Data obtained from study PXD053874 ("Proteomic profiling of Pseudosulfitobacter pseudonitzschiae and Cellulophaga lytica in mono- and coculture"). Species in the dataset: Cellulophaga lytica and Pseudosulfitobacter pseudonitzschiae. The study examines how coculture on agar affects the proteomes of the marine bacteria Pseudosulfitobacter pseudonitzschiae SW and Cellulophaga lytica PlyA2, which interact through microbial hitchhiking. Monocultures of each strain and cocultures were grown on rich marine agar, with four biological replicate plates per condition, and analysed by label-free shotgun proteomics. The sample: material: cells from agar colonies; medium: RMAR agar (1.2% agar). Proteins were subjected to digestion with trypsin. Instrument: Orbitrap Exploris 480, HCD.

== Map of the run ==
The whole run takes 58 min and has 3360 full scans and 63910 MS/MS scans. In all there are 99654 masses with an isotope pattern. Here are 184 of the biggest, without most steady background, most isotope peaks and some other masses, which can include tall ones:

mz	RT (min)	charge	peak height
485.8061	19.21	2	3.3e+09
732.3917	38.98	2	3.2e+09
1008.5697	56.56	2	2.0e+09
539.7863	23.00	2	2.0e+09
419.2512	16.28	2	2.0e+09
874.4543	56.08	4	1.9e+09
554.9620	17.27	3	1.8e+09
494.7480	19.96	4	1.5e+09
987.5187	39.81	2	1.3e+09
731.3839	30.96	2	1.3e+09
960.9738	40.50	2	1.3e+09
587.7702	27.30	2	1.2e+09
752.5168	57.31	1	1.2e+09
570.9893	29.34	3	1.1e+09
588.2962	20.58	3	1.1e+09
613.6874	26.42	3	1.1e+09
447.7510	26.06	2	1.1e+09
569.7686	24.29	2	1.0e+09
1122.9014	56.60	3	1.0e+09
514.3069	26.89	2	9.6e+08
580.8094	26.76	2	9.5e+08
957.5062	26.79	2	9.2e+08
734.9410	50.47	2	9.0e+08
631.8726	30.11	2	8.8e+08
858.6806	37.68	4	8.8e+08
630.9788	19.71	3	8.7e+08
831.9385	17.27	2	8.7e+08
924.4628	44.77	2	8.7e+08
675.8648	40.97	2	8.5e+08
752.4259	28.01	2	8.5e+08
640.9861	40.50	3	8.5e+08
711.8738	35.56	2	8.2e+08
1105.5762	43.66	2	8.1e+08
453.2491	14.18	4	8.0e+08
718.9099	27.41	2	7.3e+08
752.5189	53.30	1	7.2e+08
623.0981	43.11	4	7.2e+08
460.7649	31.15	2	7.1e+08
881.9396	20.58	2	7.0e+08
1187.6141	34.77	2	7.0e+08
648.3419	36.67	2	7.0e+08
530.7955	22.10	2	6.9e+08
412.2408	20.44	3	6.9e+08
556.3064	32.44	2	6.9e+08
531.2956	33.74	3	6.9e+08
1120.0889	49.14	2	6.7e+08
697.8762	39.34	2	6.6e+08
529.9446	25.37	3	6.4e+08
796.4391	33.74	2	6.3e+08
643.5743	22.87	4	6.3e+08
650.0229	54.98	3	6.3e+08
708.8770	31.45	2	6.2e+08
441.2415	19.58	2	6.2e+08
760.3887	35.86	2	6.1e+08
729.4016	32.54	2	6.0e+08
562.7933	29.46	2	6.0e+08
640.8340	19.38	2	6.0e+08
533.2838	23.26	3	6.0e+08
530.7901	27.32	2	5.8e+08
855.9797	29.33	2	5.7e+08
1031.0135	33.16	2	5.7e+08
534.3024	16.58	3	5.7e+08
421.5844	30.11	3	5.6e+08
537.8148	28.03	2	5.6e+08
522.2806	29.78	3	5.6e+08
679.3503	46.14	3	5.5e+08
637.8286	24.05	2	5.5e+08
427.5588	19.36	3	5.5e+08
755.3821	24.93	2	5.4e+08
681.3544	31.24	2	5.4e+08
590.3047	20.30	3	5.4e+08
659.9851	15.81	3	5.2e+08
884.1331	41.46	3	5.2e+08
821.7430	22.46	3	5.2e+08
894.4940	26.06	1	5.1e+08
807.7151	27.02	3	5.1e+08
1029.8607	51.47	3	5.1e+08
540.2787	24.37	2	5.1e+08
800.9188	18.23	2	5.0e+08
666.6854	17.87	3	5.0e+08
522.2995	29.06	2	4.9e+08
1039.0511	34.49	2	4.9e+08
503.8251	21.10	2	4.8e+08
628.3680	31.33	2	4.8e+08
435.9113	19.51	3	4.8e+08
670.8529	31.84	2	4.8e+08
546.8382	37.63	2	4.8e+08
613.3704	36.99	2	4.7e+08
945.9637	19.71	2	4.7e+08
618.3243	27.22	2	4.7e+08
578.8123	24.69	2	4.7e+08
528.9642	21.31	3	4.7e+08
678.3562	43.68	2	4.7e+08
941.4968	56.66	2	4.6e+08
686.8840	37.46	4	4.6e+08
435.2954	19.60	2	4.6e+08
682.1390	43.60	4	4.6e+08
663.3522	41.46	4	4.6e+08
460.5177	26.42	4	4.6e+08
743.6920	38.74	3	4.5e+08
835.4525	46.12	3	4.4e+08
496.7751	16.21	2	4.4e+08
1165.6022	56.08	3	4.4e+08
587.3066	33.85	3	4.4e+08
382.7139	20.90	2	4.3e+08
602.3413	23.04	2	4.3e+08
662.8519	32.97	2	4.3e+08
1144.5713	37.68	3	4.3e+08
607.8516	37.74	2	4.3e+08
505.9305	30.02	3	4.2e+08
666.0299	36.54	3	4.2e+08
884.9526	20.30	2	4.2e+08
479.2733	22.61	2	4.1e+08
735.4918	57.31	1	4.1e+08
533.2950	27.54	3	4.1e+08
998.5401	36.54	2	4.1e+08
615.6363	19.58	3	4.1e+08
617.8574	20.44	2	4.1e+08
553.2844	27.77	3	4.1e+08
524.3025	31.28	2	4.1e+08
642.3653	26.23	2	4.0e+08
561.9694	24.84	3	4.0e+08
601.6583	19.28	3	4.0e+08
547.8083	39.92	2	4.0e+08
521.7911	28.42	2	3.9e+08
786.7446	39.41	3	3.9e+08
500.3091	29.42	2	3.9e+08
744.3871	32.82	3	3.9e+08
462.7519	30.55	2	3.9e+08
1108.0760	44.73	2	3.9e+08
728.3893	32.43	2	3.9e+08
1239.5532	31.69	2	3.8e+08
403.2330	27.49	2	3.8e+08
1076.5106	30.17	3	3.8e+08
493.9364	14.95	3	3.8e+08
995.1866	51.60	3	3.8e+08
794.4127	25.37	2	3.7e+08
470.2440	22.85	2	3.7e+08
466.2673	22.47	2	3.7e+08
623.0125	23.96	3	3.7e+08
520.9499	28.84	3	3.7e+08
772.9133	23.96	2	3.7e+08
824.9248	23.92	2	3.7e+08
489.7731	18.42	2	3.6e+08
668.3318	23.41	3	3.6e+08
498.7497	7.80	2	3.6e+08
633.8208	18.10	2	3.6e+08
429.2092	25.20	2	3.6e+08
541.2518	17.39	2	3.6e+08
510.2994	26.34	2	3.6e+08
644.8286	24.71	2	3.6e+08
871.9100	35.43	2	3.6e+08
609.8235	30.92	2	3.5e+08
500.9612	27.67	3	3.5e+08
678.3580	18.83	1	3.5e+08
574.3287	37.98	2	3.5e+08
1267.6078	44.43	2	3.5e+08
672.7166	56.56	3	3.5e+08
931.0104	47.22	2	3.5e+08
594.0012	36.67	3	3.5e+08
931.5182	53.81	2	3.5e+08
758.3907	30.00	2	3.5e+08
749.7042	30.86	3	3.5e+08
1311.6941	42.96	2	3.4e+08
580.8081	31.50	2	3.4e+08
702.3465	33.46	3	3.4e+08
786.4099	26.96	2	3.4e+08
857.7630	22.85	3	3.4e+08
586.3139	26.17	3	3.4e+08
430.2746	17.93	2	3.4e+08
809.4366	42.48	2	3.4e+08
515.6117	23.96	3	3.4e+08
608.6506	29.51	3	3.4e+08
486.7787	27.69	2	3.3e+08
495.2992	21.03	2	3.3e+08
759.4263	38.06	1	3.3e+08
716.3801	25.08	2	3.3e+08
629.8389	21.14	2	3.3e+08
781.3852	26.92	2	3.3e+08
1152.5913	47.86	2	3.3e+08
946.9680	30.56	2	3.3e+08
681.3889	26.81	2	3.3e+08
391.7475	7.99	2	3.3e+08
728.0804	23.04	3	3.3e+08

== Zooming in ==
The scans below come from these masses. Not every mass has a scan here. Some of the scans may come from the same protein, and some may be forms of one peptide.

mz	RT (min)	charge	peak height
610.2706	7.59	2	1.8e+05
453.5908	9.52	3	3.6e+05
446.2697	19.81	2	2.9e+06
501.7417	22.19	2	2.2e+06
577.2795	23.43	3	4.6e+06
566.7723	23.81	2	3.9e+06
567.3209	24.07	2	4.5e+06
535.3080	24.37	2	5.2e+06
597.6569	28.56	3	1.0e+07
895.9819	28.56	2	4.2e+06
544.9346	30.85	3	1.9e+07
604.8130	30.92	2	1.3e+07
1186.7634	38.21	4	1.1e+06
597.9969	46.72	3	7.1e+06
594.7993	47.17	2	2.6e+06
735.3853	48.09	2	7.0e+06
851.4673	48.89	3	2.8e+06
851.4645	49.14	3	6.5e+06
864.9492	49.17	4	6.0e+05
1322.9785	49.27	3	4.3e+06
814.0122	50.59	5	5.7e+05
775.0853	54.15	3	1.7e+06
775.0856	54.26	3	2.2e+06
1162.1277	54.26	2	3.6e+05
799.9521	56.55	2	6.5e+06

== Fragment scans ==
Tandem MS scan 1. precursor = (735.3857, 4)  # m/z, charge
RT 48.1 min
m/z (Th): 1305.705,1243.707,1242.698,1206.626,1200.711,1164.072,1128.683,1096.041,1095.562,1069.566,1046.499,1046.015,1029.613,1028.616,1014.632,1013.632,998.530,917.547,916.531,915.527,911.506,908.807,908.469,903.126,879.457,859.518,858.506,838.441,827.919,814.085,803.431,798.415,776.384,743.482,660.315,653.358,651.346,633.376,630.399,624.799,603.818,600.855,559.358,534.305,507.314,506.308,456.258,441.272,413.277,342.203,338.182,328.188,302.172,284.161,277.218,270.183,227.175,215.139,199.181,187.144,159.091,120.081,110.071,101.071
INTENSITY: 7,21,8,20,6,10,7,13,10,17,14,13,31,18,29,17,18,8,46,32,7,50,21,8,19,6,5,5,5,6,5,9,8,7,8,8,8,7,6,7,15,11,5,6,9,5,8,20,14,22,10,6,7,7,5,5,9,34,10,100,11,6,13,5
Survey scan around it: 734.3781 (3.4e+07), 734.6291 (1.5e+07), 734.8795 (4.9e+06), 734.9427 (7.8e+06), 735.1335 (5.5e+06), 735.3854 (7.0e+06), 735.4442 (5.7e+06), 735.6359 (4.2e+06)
Matches: no confident match
Seems to contain ions of: LLDVIGDLALTGIR (2+), giving 227.175 = b2+, 342.203 = b3+, 441.272 = b4+, 559.358 = y5+, 743.482 = y7+, 858.506 = y8+, 915.527 = y9+, 1028.616 = y10+, 1242.698 = y12+

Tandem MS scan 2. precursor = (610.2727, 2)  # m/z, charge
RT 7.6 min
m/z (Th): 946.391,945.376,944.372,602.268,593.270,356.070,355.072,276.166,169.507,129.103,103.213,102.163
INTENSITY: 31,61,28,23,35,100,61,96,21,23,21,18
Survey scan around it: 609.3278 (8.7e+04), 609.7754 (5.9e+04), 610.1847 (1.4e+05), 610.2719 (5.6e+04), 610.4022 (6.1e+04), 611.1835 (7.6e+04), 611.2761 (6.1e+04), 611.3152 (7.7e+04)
Matches: unidentified

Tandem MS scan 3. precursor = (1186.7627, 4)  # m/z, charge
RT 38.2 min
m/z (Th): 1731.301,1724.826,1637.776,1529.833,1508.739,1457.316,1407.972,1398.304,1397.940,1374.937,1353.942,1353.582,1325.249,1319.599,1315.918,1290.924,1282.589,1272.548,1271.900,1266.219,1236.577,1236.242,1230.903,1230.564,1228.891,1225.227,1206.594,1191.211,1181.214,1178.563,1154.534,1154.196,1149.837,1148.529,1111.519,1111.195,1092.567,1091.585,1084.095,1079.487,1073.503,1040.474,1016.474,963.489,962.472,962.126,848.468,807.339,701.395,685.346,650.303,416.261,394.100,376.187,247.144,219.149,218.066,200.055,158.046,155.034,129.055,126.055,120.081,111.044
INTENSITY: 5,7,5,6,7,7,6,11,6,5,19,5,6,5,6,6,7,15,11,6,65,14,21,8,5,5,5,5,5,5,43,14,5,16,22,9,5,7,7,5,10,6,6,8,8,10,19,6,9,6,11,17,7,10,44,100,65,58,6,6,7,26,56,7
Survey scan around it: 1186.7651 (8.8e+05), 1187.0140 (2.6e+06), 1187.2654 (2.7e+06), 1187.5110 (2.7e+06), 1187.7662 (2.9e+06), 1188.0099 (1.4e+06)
Matches: unknown

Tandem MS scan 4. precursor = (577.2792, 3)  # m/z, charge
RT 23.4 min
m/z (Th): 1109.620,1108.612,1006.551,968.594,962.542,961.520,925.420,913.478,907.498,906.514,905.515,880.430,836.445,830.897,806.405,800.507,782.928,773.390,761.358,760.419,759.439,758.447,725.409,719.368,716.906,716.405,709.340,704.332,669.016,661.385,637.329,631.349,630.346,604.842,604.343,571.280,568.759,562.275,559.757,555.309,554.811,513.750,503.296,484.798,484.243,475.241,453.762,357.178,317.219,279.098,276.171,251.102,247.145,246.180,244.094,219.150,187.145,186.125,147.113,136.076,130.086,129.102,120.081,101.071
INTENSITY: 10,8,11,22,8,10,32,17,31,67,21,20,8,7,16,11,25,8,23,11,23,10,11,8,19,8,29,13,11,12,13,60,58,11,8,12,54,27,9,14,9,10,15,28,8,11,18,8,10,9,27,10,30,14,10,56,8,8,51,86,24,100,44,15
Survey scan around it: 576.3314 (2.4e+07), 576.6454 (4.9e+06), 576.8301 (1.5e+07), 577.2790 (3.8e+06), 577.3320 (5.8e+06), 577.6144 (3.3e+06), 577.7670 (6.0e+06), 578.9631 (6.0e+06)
Matches:
1. IRFDGDGYSKEWEK [0.90]
Protein: Glutamine synthetase catalytic region (Celly_2397, F0RH10)
Marked peaks: 120.081 = imm(F), 129.102 = y1-H2O+, 130.086 = y1-NH3+, 136.076 = imm(Y), 147.113 = y1+, 513.750 = y8++, 571.280 = p-H2O+++, 704.332 = b6+, 719.368 = y5+, 761.358 = b7+, 806.405 = y6+
Probable co-eluting peptide: QTSEFSGGWR (2+), giving 475.241 = y4+, 562.275 = y5+, 709.340 = y6+, 925.420 = y8+

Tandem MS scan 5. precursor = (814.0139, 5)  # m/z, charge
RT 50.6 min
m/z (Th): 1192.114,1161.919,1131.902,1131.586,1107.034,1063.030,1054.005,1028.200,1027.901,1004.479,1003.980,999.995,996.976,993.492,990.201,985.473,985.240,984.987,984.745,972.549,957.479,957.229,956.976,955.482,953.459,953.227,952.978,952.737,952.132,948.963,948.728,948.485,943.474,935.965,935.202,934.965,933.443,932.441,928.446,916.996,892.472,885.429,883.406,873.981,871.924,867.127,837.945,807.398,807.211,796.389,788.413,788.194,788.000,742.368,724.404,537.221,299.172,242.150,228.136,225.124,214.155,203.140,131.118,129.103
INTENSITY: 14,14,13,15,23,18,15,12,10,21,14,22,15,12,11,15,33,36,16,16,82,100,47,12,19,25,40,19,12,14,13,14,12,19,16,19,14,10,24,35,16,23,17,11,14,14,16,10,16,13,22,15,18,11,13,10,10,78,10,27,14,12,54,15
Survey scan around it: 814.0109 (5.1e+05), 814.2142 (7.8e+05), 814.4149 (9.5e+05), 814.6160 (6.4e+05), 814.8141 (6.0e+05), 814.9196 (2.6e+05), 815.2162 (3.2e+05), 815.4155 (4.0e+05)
Matches: unassigned

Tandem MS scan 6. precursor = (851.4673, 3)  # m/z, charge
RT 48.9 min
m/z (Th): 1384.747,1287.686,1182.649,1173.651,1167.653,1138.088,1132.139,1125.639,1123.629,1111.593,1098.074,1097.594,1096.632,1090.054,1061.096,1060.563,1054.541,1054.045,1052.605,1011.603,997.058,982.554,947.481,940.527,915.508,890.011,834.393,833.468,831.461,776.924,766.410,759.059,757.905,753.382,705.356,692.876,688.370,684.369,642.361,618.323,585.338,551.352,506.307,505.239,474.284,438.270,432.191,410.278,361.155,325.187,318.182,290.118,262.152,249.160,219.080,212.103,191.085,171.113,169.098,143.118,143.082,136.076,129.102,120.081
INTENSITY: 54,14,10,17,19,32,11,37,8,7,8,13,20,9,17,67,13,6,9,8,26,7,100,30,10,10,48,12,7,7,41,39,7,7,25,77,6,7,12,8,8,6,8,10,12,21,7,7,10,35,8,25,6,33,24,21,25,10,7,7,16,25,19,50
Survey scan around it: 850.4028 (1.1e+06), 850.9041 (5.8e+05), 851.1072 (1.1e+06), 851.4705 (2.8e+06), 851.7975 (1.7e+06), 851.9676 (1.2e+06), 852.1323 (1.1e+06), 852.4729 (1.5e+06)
Matches:
1. SMAAAQLTILEQIAEHINEIKTK [0.99]
Protein: Glutamine synthetase catalytic region (Celly_2397, F0RH10)
Marked peaks: 129.102 = y1-H2O+, 191.085 = a2+, 219.080 = b2+, 290.118 = b3+, 361.155 = b4+, 432.191 = b5+, 776.924 = y13++, 833.468 = y14++, 890.011 = y15++, 940.527 = y16++, 982.554 = y8+, 997.058 = y17++, 1052.605 = y18-NH3++, 1061.096 = y18++, 1096.632 = y19++, 1111.593 = y9+, 1123.629 = y20-NH3++, 1132.139 = y20++, 1167.653 = y21++, 1182.649 = y10+

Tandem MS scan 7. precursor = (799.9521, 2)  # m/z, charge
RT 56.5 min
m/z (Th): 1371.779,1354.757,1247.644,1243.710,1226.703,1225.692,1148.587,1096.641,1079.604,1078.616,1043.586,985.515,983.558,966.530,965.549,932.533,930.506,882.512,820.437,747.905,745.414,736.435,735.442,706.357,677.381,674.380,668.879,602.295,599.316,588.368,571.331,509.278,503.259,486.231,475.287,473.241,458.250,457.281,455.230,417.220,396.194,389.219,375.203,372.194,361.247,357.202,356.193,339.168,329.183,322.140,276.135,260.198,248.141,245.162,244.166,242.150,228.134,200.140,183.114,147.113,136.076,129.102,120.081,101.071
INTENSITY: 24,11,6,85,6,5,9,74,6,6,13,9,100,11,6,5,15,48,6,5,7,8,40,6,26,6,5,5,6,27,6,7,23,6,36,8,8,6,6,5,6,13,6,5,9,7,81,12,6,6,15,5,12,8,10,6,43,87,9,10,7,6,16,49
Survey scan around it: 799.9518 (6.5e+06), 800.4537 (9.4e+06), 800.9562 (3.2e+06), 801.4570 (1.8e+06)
Matches:
1. NLQFLTFFINTIK [0.99]
Protein: Glutamine synthetase catalytic region (Celly_2397, F0RH10)
Marked peaks: 101.071 = imm(Q), 120.081 = imm(F), 129.102 = y1-H2O+, 147.113 = y1+, 200.140 = a2+, 228.134 = b2+, 242.150 = int(LQ), 248.141 = int(QF-CO), 260.198 = y2+, 276.135 = int(QF), 329.183 = int(INT), 339.168 = b3-NH3+, 356.193 = b3+, 361.247 = y3+, 375.203 = int(FIN), 389.219 = int(LQF), 396.194 = int(TFF), 457.281 = y4-H2O+, 475.287 = y4+, 486.231 = b4-NH3+, 503.259 = b4+, 509.278 = int(FLTF), 588.368 = y5+, 599.316 = b5-NH3+, 677.381 = y11-H2O++, 735.442 = y6+, 882.512 = y7+, 965.549 = y8-H2O+, 966.530 = y8-NH3+, 983.558 = y8+, 1079.604 = y9-NH3+, 1096.641 = y9+, 1225.692 = y10-H2O+, 1226.703 = y10-H2O+ isotope, 1243.710 = y10+, 1354.757 = y11-NH3+, 1371.779 = y11+

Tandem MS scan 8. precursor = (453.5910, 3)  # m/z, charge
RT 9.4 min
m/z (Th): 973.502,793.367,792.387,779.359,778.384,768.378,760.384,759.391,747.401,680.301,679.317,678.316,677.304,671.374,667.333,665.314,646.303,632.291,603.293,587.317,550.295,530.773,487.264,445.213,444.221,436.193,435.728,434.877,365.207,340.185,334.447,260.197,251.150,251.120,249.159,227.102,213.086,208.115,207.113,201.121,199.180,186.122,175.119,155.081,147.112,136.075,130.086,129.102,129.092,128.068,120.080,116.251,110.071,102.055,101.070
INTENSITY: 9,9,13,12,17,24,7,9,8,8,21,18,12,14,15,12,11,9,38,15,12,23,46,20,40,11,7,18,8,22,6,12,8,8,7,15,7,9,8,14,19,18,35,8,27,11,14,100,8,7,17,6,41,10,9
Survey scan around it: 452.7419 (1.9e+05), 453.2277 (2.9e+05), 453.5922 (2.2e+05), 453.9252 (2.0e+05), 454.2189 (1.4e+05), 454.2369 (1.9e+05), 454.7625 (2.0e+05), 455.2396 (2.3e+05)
Matches:
1. GKLSPEEKTELK [0.80]
Protein: Glutamine synthetase catalytic region (Celly_2397, F0RH10), if the peptide is right
Marked peaks: 102.055 = imm(E), 129.102 = y1-H2O+, 130.086 = y1-NH3+, 147.112 = y1+, 186.122 = b2+, 260.197 = y2+, 365.207 = y6-H2O++, 487.264 = y8++, 530.773 = y9++, 550.295 = b10++, 587.317 = y10++, 973.502 = y8+

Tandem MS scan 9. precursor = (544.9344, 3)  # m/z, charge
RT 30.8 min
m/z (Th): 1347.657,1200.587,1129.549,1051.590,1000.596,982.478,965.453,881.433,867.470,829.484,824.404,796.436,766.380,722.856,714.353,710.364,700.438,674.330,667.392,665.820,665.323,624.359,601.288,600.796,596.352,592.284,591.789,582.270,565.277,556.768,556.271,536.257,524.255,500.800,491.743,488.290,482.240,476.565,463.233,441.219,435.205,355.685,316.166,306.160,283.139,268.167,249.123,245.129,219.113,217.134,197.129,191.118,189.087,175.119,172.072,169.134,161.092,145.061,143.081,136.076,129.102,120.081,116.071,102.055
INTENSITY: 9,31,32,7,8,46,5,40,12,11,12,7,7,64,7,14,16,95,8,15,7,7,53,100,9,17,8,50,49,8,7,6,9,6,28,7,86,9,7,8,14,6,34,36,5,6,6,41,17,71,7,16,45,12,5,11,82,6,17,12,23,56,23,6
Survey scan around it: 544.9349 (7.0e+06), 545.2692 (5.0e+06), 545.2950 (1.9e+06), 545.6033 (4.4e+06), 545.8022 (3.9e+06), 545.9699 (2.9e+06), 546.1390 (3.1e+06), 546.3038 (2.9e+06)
Matches:
1. TSPFAFTGNKFEMR [0.99]
Protein: Glutamine synthetase catalytic region (Celly_2397, F0RH10)
Marked peaks: 102.055 = imm(E), 120.081 = imm(F), 161.092 = a2+, 175.119 = y1+, 189.087 = b2+, 191.118 = int(FA-CO), 217.134 = int(PF-CO), 219.113 = int(FA), 245.129 = int(PF), 249.123 = int(FT), 306.160 = y2+, 316.166 = int(PFA), 355.685 = y5++, 435.205 = y3+, 441.219 = y7++, 463.233 = int(PFAF), 482.240 = y12+++, 491.743 = y8++, 536.257 = int(KFEM), 556.271 = y9-H2O++, 556.768 = y9-NH3++, 565.277 = y9++, 582.270 = y4+, 591.789 = y10-H2O++, 592.284 = y10-NH3++, 600.796 = y10++, 665.323 = y11-H2O++, 665.820 = y11-NH3++, 674.330 = y11++, 710.364 = y5+, 722.856 = y12++, 766.380 = y13++, 824.404 = y6+, 881.433 = y7+, 965.453 = y8-NH3+, 982.478 = y8+, 1129.549 = y9+, 1200.587 = y10+, 1347.657 = y11+
Probable co-eluting peptide: GNTNPVAIAEAGIAHAK (3+), giving 172.072 = b2+, 596.352 = y6+, 667.392 = y7+, 796.436 = y8+, 867.470 = y9+, 1051.590 = y11+

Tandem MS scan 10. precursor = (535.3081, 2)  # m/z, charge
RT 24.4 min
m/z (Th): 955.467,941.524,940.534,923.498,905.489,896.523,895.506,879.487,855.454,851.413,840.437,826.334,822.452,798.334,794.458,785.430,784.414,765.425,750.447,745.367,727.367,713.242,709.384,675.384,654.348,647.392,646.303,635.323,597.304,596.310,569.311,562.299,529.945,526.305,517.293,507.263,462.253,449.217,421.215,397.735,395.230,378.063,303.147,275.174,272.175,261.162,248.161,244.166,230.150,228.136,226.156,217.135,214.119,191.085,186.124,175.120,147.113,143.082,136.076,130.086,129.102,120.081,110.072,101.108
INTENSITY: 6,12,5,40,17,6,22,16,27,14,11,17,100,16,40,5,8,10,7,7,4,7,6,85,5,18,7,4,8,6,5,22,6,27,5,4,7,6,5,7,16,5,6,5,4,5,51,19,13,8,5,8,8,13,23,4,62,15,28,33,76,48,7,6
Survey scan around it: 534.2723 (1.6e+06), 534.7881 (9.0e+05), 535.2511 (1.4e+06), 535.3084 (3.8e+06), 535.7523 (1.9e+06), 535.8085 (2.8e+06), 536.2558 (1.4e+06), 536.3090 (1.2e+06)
Matches:
1. YRELLFTK [0.99]
Protein: Glutamine synthetase catalytic region (Celly_2397, F0RH10)
Marked peaks: 101.108 = imm(K), 120.081 = imm(F), 129.102 = y1-H2O+, 130.086 = y1-NH3+, 136.076 = imm(Y), 147.113 = y1+, 230.150 = y2-H2O+, 248.161 = y2+, 261.162 = int(LF), 303.147 = b2-NH3+, 395.230 = y3+, 421.215 = a3+, 449.217 = b3+, 462.253 = b7++, 526.305 = p-H2O++, 562.299 = b4+, 647.392 = a5+, 675.384 = b5+, 750.447 = y6+, 794.458 = a6+, 822.452 = b6+, 895.506 = a7+, 905.489 = b7-H2O+, 923.498 = b7+

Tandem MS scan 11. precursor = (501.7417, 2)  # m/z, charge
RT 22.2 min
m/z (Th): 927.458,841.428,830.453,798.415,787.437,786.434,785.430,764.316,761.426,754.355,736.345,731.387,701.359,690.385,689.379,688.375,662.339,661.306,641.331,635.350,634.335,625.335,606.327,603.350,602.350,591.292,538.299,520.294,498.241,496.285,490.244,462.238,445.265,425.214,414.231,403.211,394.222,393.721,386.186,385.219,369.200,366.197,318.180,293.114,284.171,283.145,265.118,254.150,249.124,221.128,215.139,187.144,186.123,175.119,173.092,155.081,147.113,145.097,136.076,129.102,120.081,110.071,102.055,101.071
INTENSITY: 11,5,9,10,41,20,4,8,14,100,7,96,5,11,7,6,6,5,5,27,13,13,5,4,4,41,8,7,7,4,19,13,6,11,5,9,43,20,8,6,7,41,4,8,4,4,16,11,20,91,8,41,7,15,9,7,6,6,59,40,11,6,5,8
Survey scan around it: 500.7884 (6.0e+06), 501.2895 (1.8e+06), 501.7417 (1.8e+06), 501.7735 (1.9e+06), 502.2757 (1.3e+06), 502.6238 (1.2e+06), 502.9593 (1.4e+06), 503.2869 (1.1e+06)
Matches:
1. TFYTSPMR [0.99]
Protein: DUF4350 domain-containing protein (Celly_0210, F0RGM0)
Marked peaks: 120.081 = imm(F), 136.076 = imm(Y), 175.119 = y1+, 221.128 = a2+, 249.124 = b2+, 386.186 = y3-NH3+, 403.211 = y3+, 490.244 = y4+, 591.292 = y5+, 736.345 = y6-H2O+, 754.355 = y6+
Probable co-eluting peptide: YEVGKEYPIYSR (3+), giving 293.114 = b2+, 425.214 = y3+, 538.299 = y4+, 635.350 = y5+, 798.415 = y6+, 927.458 = y7+

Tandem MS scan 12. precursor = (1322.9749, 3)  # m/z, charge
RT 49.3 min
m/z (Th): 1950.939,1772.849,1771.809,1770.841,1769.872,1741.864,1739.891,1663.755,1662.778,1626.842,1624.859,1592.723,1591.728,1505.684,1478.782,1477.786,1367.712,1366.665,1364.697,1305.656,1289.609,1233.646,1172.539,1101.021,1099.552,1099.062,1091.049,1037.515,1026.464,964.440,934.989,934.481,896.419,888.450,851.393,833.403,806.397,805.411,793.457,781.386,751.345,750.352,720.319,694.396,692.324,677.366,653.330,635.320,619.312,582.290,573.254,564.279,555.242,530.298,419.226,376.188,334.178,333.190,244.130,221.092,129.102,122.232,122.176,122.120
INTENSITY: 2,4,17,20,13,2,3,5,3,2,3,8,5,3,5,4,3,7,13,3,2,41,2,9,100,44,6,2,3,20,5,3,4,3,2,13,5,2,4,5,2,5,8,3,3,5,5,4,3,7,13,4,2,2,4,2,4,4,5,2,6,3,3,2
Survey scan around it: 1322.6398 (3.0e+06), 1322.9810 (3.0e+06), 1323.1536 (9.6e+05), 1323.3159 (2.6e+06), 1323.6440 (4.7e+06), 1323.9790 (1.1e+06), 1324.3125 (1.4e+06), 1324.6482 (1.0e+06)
Matches: no reliable match

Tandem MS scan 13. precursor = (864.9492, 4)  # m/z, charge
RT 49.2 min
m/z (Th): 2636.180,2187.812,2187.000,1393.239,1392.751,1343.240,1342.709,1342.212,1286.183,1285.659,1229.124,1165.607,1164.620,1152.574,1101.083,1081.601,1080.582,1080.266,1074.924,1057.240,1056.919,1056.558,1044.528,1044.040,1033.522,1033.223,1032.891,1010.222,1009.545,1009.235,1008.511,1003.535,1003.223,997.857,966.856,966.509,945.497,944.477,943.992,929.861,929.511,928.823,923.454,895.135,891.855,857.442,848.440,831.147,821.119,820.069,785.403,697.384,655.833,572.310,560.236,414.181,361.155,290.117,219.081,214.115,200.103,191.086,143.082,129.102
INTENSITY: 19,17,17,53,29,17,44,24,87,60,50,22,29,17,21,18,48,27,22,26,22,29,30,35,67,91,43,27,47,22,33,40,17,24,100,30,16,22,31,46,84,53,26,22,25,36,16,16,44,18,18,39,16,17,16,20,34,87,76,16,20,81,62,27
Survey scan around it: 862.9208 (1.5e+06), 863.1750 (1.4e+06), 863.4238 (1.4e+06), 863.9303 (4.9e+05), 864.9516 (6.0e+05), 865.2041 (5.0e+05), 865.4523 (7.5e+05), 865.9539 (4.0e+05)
Relative to scan 6, the neutral mass is about 904.39 Da heavier. The peaks in common include scan 6's b2+, b3+ and b4+. Moved by the same mass, divided by the ion's charge: scan 6's y13++ to 1229.124 (y21++ here), y14++ to 1285.659 (y22++ here), y15++ to 1342.212 (y23++ here), y16++ to 1392.751 (y24++ here).
Matches:
1. SMAAAQLTILEQIAEHINEIKTKTDTMTQAR [0.90]
Protein: Glutamine synthetase catalytic region (Celly_2397, F0RH10)
Marked peaks: 143.082 = int(AA), 191.086 = a2+, 200.103 = int(AQ), 219.081 = b2+, 290.117 = b3+, 361.155 = b4+, 414.181 = b5-H2O+, 697.384 = y12++, 857.442 = y22+++, 895.135 = y23+++, 928.823 = y24+++, 943.992 = y16++, 966.509 = y25+++, 1008.511 = y17++, 1032.891 = y27+++, 1033.223 = y27+++ isotope, 1033.522 = y9-H2O+, 1044.040 = y18++, 1056.558 = y28+++, 1152.574 = y10+, 1164.620 = y20++, 1229.124 = y21++, 1285.659 = y22++, 1342.212 = y23++, 1342.709 = y23++ isotope, 1392.751 = y24++

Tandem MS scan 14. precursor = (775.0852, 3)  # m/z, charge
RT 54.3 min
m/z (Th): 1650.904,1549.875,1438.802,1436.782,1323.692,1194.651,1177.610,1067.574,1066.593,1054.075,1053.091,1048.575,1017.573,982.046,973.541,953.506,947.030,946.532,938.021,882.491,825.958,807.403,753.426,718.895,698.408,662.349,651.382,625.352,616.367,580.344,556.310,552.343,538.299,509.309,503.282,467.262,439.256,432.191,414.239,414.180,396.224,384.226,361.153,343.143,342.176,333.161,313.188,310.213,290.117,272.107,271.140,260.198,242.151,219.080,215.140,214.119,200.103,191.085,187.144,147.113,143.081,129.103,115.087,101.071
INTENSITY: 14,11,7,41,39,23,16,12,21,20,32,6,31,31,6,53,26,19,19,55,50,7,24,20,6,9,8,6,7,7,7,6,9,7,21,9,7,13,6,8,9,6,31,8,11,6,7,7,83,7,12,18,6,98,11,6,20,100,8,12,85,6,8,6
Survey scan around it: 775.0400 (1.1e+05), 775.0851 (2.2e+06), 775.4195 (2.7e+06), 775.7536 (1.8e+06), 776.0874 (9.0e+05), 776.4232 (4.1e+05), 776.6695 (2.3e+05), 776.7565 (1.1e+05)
Against scan 6, the neutral mass is about 229.15 Da lighter. Shared peaks include scan 6's b2+, b3+, b4+ and b5+. Shifted by that mass, divided by the ion's charge: that scan's y10+ to 953.506 (y8+ here), y13++ to 662.349 (y11++ here), y14++ to 718.895 (y12++ here), y16++ to 825.958 (y14++ here), y17++ to 882.491 (y15++ here).
Matches:
1. SMAAAQLTILEQIAEHINEIK [0.99]
Protein: Glutamine synthetase catalytic region (Celly_2397, F0RH10)
Marked peaks: 101.071 = imm(Q), 115.087 = int(AA-CO), 129.103 = y1-H2O+, 143.081 = int(AA), 147.113 = y1+, 187.144 = int(LT-CO), 191.085 = a2+, 200.103 = int(AQ), 214.119 = int(AAA), 215.140 = int(LT), 219.080 = b2+, 242.151 = int(QL), 260.198 = y2+, 271.140 = int(AAQ), 272.107 = b3-H2O+, 290.117 = b3+, 313.188 = int(AQL), 333.161 = a4+, 342.176 = int(AAAQ), 343.143 = b4-H2O+, 361.153 = b4+, 384.226 = int(AAQL), 414.180 = b5-H2O+, 432.191 = b5+, 503.282 = y4+, 616.367 = y5+, 662.349 = y11++, 718.895 = y12++, 753.426 = y6+, 825.958 = y14++, 882.491 = y15++, 938.021 = y16-NH3++, 946.532 = y16++, 947.030 = y16++ isotope, 953.506 = y8+, 973.541 = y17-NH3++, 982.046 = y17++, 1017.573 = y18++, 1048.575 = y9-H2O+, 1053.091 = y19++, 1066.593 = y9+, 1177.610 = y10-NH3+, 1194.651 = y10+, 1323.692 = y11+, 1436.782 = y12+, 1549.875 = y13+, 1650.904 = y14+

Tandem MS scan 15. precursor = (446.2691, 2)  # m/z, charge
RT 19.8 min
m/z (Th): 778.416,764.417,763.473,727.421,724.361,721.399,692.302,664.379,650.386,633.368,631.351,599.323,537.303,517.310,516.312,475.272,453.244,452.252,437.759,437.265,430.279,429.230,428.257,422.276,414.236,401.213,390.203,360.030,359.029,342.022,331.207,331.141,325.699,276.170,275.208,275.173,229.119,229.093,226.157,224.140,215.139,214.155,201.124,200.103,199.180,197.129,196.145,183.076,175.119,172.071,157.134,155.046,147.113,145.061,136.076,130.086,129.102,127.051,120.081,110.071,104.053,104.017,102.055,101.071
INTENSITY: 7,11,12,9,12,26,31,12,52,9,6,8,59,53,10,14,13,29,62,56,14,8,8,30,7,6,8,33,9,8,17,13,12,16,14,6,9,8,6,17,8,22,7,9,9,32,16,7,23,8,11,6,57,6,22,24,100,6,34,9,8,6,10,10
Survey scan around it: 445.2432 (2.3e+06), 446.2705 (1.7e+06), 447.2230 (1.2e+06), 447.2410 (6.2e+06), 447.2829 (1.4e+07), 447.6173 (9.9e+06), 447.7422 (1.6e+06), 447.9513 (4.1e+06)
Matches:
1. QLIDFKK [0.99]
Protein: Glutamine synthetase catalytic region (Celly_2397, F0RH10)
Marked peaks: 101.071 = a1+, 120.081 = imm(F), 129.102 = y1-H2O+, 130.086 = y1-NH3+, 147.113 = y1+, 201.124 = int(ID-CO), 214.155 = a2+, 224.140 = b2-H2O+, 229.119 = int(ID), 275.208 = y2+, 276.170 = int(FK), 325.699 = y5++, 422.276 = y3+, 437.265 = p-H2O++, 437.759 = p-NH3++, 452.252 = b4-H2O+, 537.303 = y4+, 599.323 = b5-H2O+, 650.386 = y5+, 727.421 = b6-H2O+, 763.473 = y6+

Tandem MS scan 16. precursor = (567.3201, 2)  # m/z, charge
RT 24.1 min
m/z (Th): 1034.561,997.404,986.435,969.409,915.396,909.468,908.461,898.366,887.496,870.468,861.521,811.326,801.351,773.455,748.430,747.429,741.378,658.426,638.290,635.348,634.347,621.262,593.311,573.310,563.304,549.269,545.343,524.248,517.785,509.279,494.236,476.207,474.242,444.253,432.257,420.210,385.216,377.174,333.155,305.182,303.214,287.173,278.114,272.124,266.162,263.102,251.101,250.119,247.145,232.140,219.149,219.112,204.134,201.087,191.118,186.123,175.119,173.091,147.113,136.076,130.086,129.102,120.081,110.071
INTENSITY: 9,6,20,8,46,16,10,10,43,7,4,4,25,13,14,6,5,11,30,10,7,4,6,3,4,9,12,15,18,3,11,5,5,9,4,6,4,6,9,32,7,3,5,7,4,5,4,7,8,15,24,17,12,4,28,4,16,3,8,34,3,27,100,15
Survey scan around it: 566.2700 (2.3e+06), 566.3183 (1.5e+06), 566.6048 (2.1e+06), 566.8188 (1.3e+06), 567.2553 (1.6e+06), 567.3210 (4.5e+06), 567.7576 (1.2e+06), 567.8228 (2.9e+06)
Matches:
1. VFNDILEKR [0.99]
Protein: DUF4350 domain-containing protein (Celly_0210, F0RGM0)
Marked peaks: 120.081 = imm(F), 175.119 = y1+, 219.149 = a2+, 247.145 = b2+, 303.214 = y2+, 432.257 = y3+, 444.253 = y7++, 509.279 = y8-NH3++, 517.785 = y8++, 545.343 = y4+, 658.426 = y5+, 773.455 = y6+, 870.468 = y7-NH3+, 887.496 = y7+, 1034.561 = y8+

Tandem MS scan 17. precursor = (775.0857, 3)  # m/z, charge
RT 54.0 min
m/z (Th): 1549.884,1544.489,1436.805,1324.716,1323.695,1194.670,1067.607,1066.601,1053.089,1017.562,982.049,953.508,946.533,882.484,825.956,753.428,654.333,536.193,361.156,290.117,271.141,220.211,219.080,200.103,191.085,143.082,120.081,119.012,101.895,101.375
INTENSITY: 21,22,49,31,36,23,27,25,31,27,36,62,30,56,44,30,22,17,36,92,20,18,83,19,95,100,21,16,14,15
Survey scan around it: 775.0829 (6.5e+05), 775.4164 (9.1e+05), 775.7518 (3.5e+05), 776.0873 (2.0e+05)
Same precursor as scan 14 and at about the same time. Recurring here: scan 14's y9+, y11+, y13+, y14++, y16++, y17++, y18++ and y19++.
Matches:
1. SMAAAQLTILEQIAEHINEIK [0.99]
Protein: Glutamine synthetase catalytic region (Celly_2397, F0RH10)
Marked peaks: 143.082 = int(AA), 191.085 = a2+, 200.103 = int(AQ), 219.080 = b2+, 271.141 = int(AAQ), 290.117 = b3+, 361.156 = b4+, 753.428 = y6+, 825.956 = y14++, 882.484 = y7+, 946.533 = y16++, 953.508 = y8+, 982.049 = y17++, 1017.562 = y18++, 1053.089 = y19++, 1066.601 = y9+, 1067.607 = y9+ isotope, 1323.695 = y11+, 1549.884 = y13+

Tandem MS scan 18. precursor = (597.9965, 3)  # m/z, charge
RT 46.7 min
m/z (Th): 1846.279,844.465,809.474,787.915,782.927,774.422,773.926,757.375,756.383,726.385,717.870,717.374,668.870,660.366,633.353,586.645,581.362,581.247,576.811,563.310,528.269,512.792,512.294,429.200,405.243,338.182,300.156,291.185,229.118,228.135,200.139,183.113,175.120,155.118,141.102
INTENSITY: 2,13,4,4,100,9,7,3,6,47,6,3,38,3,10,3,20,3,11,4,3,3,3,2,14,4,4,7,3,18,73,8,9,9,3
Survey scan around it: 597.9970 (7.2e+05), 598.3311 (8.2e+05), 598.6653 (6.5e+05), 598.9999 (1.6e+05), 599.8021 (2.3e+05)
Matches: not identified

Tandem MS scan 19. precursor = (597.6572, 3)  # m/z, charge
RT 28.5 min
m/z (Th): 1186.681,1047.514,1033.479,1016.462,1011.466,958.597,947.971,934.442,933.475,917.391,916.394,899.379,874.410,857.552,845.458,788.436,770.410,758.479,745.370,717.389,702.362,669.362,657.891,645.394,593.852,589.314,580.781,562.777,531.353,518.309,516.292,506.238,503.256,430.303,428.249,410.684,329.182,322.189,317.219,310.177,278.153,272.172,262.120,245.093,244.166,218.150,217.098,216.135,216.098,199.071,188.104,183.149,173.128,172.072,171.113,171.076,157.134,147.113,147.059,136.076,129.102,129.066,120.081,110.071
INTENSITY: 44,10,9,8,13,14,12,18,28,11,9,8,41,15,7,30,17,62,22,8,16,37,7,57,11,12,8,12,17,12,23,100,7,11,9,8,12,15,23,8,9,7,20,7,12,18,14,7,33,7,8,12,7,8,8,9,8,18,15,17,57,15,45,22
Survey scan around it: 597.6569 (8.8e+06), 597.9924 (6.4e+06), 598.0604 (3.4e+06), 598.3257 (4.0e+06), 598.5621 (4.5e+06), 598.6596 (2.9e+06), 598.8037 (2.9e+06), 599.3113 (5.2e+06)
Matches:
1. TNC[+71.0371]SKPMTVLNTIVAK [0.90]
Protein: Glutamine synthetase catalytic region (Celly_2397, F0RH10)
Marked peaks: 129.102 = y1-H2O+, 147.113 = y1+, 188.104 = a2+, 199.071 = b2-NH3+, 216.098 = b2+, 218.150 = y2+, 317.219 = y3+, 329.182 = int(LNT), 428.249 = int(TVLN), 430.303 = y4+, 531.353 = y5+, 593.852 = y11++, 645.394 = y6+, 657.891 = y12++, 758.479 = y7+, 788.436 = y14++, 845.458 = y15++, 857.552 = y8+, 916.394 = b8-H2O+, 917.391 = b8-NH3+, 958.597 = y9+, 1016.462 = b9-NH3+, 1033.479 = b9+, 1186.681 = y11+

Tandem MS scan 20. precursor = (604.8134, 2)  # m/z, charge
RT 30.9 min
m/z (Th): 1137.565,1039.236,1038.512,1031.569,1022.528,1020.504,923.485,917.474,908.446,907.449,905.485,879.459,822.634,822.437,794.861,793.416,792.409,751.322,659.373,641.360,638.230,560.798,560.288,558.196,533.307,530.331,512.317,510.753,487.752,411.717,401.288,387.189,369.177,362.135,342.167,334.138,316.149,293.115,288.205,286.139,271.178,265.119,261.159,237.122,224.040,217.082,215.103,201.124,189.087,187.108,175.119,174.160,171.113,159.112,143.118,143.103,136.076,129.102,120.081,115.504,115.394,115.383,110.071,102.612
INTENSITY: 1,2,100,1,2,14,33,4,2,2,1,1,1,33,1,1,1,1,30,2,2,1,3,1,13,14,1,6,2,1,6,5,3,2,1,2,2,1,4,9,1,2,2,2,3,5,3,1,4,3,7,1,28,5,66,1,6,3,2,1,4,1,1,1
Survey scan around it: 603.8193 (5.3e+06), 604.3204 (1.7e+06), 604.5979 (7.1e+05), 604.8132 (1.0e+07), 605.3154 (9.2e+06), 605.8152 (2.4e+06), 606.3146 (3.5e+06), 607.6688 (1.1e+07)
Matches:
1. AVDTYEELLR [0.99]
Protein: Glutamine synthetase catalytic region (Celly_2397, F0RH10)
Marked peaks: 136.076 = imm(Y), 143.118 = a2+, 171.113 = b2+, 175.119 = y1+, 187.108 = int(VD-CO), 189.087 = int(DT-CO), 215.103 = int(VD), 217.082 = int(DT), 237.122 = int(TY-CO), 265.119 = int(TY), 271.178 = y2-NH3+, 286.139 = b3+, 288.205 = y2+, 293.115 = int(YE), 316.149 = int(VDT), 369.177 = b4-H2O+, 387.189 = b4+, 401.288 = y3+, 510.753 = y8-H2O++, 512.317 = y4-H2O+, 530.331 = y4+, 560.288 = y9-H2O++, 641.360 = y5-H2O+, 659.373 = y5+, 822.437 = y6+, 923.485 = y7+, 1020.504 = y8-H2O+, 1038.512 = y8+

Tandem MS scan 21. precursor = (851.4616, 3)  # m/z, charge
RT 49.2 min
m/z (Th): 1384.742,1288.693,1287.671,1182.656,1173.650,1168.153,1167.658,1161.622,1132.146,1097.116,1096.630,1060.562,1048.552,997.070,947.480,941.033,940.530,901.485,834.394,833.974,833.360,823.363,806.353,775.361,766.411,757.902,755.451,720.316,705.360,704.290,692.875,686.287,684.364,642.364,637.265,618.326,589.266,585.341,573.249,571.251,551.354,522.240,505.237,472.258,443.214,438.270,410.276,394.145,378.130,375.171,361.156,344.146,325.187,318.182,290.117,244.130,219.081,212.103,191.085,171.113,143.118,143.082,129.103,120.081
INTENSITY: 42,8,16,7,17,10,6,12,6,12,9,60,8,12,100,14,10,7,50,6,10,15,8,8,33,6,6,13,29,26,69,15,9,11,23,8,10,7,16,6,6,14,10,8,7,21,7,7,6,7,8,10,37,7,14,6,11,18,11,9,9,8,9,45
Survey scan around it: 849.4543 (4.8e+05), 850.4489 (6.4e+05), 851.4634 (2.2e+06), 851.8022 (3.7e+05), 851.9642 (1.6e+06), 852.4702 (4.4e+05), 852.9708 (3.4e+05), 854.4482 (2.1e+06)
Same precursor as scan 6 and at about the same time. Shared peaks include scan 6's b3+, b4+, y10+, y16++, y17++, y19++, y20++ and y21++.
Matches:
1. SMAAAQLTILEQIAEHINEIKTK [0.90]
Protein: Glutamine synthetase catalytic region (Celly_2397, F0RH10)
Marked peaks: 129.103 = y1-H2O+, 191.085 = a2+, 219.081 = b2+, 290.117 = b3+, 361.156 = b4+, 940.530 = y16++, 941.033 = y16++ isotope, 997.070 = y17++, 1096.630 = y19++, 1132.146 = y20++, 1167.658 = y21++, 1168.153 = y21++ isotope, 1182.656 = y10+

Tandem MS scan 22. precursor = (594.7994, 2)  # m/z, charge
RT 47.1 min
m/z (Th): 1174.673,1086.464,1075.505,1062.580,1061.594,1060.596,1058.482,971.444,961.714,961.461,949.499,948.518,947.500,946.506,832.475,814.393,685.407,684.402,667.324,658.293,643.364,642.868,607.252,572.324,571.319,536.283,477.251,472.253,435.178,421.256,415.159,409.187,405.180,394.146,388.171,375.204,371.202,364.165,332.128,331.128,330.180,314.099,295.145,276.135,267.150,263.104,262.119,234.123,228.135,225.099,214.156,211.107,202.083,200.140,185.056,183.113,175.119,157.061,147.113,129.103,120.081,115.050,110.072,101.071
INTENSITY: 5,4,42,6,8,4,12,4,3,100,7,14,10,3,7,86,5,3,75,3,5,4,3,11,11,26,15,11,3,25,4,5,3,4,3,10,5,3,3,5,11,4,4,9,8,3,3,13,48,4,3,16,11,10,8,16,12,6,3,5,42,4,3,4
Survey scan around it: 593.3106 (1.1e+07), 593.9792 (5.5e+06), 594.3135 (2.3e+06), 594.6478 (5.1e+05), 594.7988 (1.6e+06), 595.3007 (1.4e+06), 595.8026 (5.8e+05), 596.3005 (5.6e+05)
Matches:
1. INFFMDFVR [0.99]
Protein: DUF4350 domain-containing protein (Celly_0210, F0RGM0)
Marked peaks: 120.081 = imm(F), 175.119 = y1+, 200.140 = a2+, 211.107 = b2-NH3+, 228.135 = b2+, 234.123 = int(NF-CO), 262.119 = int(NF), 263.104 = int(DF), 267.150 = int(FF-CO), 295.145 = int(FF), 375.204 = b3+, 394.146 = int(FMD), 409.187 = int(NFF), 421.256 = y3+, 536.283 = y4+, 667.324 = y5+, 814.393 = y6+, 961.461 = y7+, 1058.482 = y8-NH3+, 1075.505 = y8+
Probable co-eluting peptide: SNEFQLIDFLVTHSK (3+), giving 147.113 = y1+, 202.083 = b2+, 371.202 = y3+, 472.253 = y4+, 571.319 = y5+, 684.402 = y6+, 946.506 = y8+

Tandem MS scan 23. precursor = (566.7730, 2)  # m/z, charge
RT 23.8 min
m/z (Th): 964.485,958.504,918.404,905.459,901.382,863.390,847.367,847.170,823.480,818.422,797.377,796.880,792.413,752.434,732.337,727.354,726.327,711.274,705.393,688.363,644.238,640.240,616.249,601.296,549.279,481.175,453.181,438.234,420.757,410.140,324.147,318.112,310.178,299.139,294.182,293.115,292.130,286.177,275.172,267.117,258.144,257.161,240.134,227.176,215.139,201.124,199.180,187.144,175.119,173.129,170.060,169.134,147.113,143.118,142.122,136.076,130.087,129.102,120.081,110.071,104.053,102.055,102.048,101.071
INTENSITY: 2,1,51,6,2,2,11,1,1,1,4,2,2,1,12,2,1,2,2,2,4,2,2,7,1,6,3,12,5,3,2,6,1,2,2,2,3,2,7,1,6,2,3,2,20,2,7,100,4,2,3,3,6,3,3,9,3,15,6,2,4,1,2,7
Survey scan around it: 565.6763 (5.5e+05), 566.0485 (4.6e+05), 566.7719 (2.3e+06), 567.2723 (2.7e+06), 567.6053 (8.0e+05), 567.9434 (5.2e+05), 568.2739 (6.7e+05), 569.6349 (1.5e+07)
Matches:
1. TIADMYYQK [0.99]
Protein: DUF4350 domain-containing protein (Celly_0210, F0RGM0)
Marked peaks: 101.071 = imm(Q), 104.053 = imm(M), 129.102 = y1-H2O+, 130.087 = y1-NH3+, 136.076 = imm(Y), 147.113 = y1+, 187.144 = a2+, 215.139 = b2+, 257.161 = y2-H2O+, 258.144 = y2-NH3+, 275.172 = y2+, 286.177 = b3+, 292.130 = int(YQ), 318.112 = int(ADM), 410.140 = int(DMY), 438.234 = y3+, 481.175 = int(ADMY), 601.296 = y4+, 732.337 = y5+, 847.367 = y6+, 901.382 = y7-NH3+, 918.404 = y7+

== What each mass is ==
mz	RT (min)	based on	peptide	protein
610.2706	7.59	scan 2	unlabelled	-
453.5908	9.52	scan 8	GKLSPEEKTELK (uncertain)	Glutamine synthetase catalytic region (F0RH10), if the peptide is right
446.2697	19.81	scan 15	QLIDFKK	Glutamine synthetase catalytic region (F0RH10)
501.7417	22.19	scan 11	TFYTSPMR	DUF4350 domain-containing protein (F0RGM0)
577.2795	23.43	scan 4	IRFDGDGYSKEWEK	Glutamine synthetase catalytic region (F0RH10)
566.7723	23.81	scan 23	TIADMYYQK	DUF4350 domain-containing protein (F0RGM0)
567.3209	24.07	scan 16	VFNDILEKR	DUF4350 domain-containing protein (F0RGM0)
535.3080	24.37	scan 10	YRELLFTK	Glutamine synthetase catalytic region (F0RH10)
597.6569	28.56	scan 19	TNC[+71.0371]SKPMTVLNTIVAK	Glutamine synthetase catalytic region (F0RH10)
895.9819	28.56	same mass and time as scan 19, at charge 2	TNC[+71.0371]SKPMTVLNTIVAK	Glutamine synthetase catalytic region (F0RH10)
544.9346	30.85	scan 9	TSPFAFTGNKFEMR	Glutamine synthetase catalytic region (F0RH10)
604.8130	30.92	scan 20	AVDTYEELLR	Glutamine synthetase catalytic region (F0RH10)
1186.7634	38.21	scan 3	unlabelled	-
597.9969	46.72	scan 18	unlabelled	-
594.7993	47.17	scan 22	INFFMDFVR	DUF4350 domain-containing protein (F0RGM0)
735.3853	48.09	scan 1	unlabelled	-
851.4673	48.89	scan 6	SMAAAQLTILEQIAEHINEIKTK	Glutamine synthetase catalytic region (F0RH10)
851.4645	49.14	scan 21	SMAAAQLTILEQIAEHINEIKTK	Glutamine synthetase catalytic region (F0RH10)
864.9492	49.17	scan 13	SMAAAQLTILEQIAEHINEIKTKTDTMTQAR	Glutamine synthetase catalytic region (F0RH10)
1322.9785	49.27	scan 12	unlabelled	-
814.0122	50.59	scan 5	unlabelled	-
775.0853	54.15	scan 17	SMAAAQLTILEQIAEHINEIK	Glutamine synthetase catalytic region (F0RH10)
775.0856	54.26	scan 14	SMAAAQLTILEQIAEHINEIK	Glutamine synthetase catalytic region (F0RH10)
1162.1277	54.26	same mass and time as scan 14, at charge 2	SMAAAQLTILEQIAEHINEIK	Glutamine synthetase catalytic region (F0RH10)
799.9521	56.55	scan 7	NLQFLTFFINTIK	Glutamine synthetase catalytic region (F0RH10)

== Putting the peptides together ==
- Scans 4, 6, 7, 9, 10, 13, 14, 15, 17, 19, 20 and 21: 10 peptides of Glutamine synthetase catalytic region (Celly_2397, F0RH10). These scans cover residues 364-386, 460-473, 479-501, 532-545, 643-673 and 721-728 of its 728 residues. Scan 8 may belong here too.
- Scans 11, 16, 22 and 23: 4 peptides of DUF4350 domain-containing protein (Celly_0210, F0RGM0). These scans cover residues 48-56, 251-258, 308-316 and 327-335 of its 403 residues.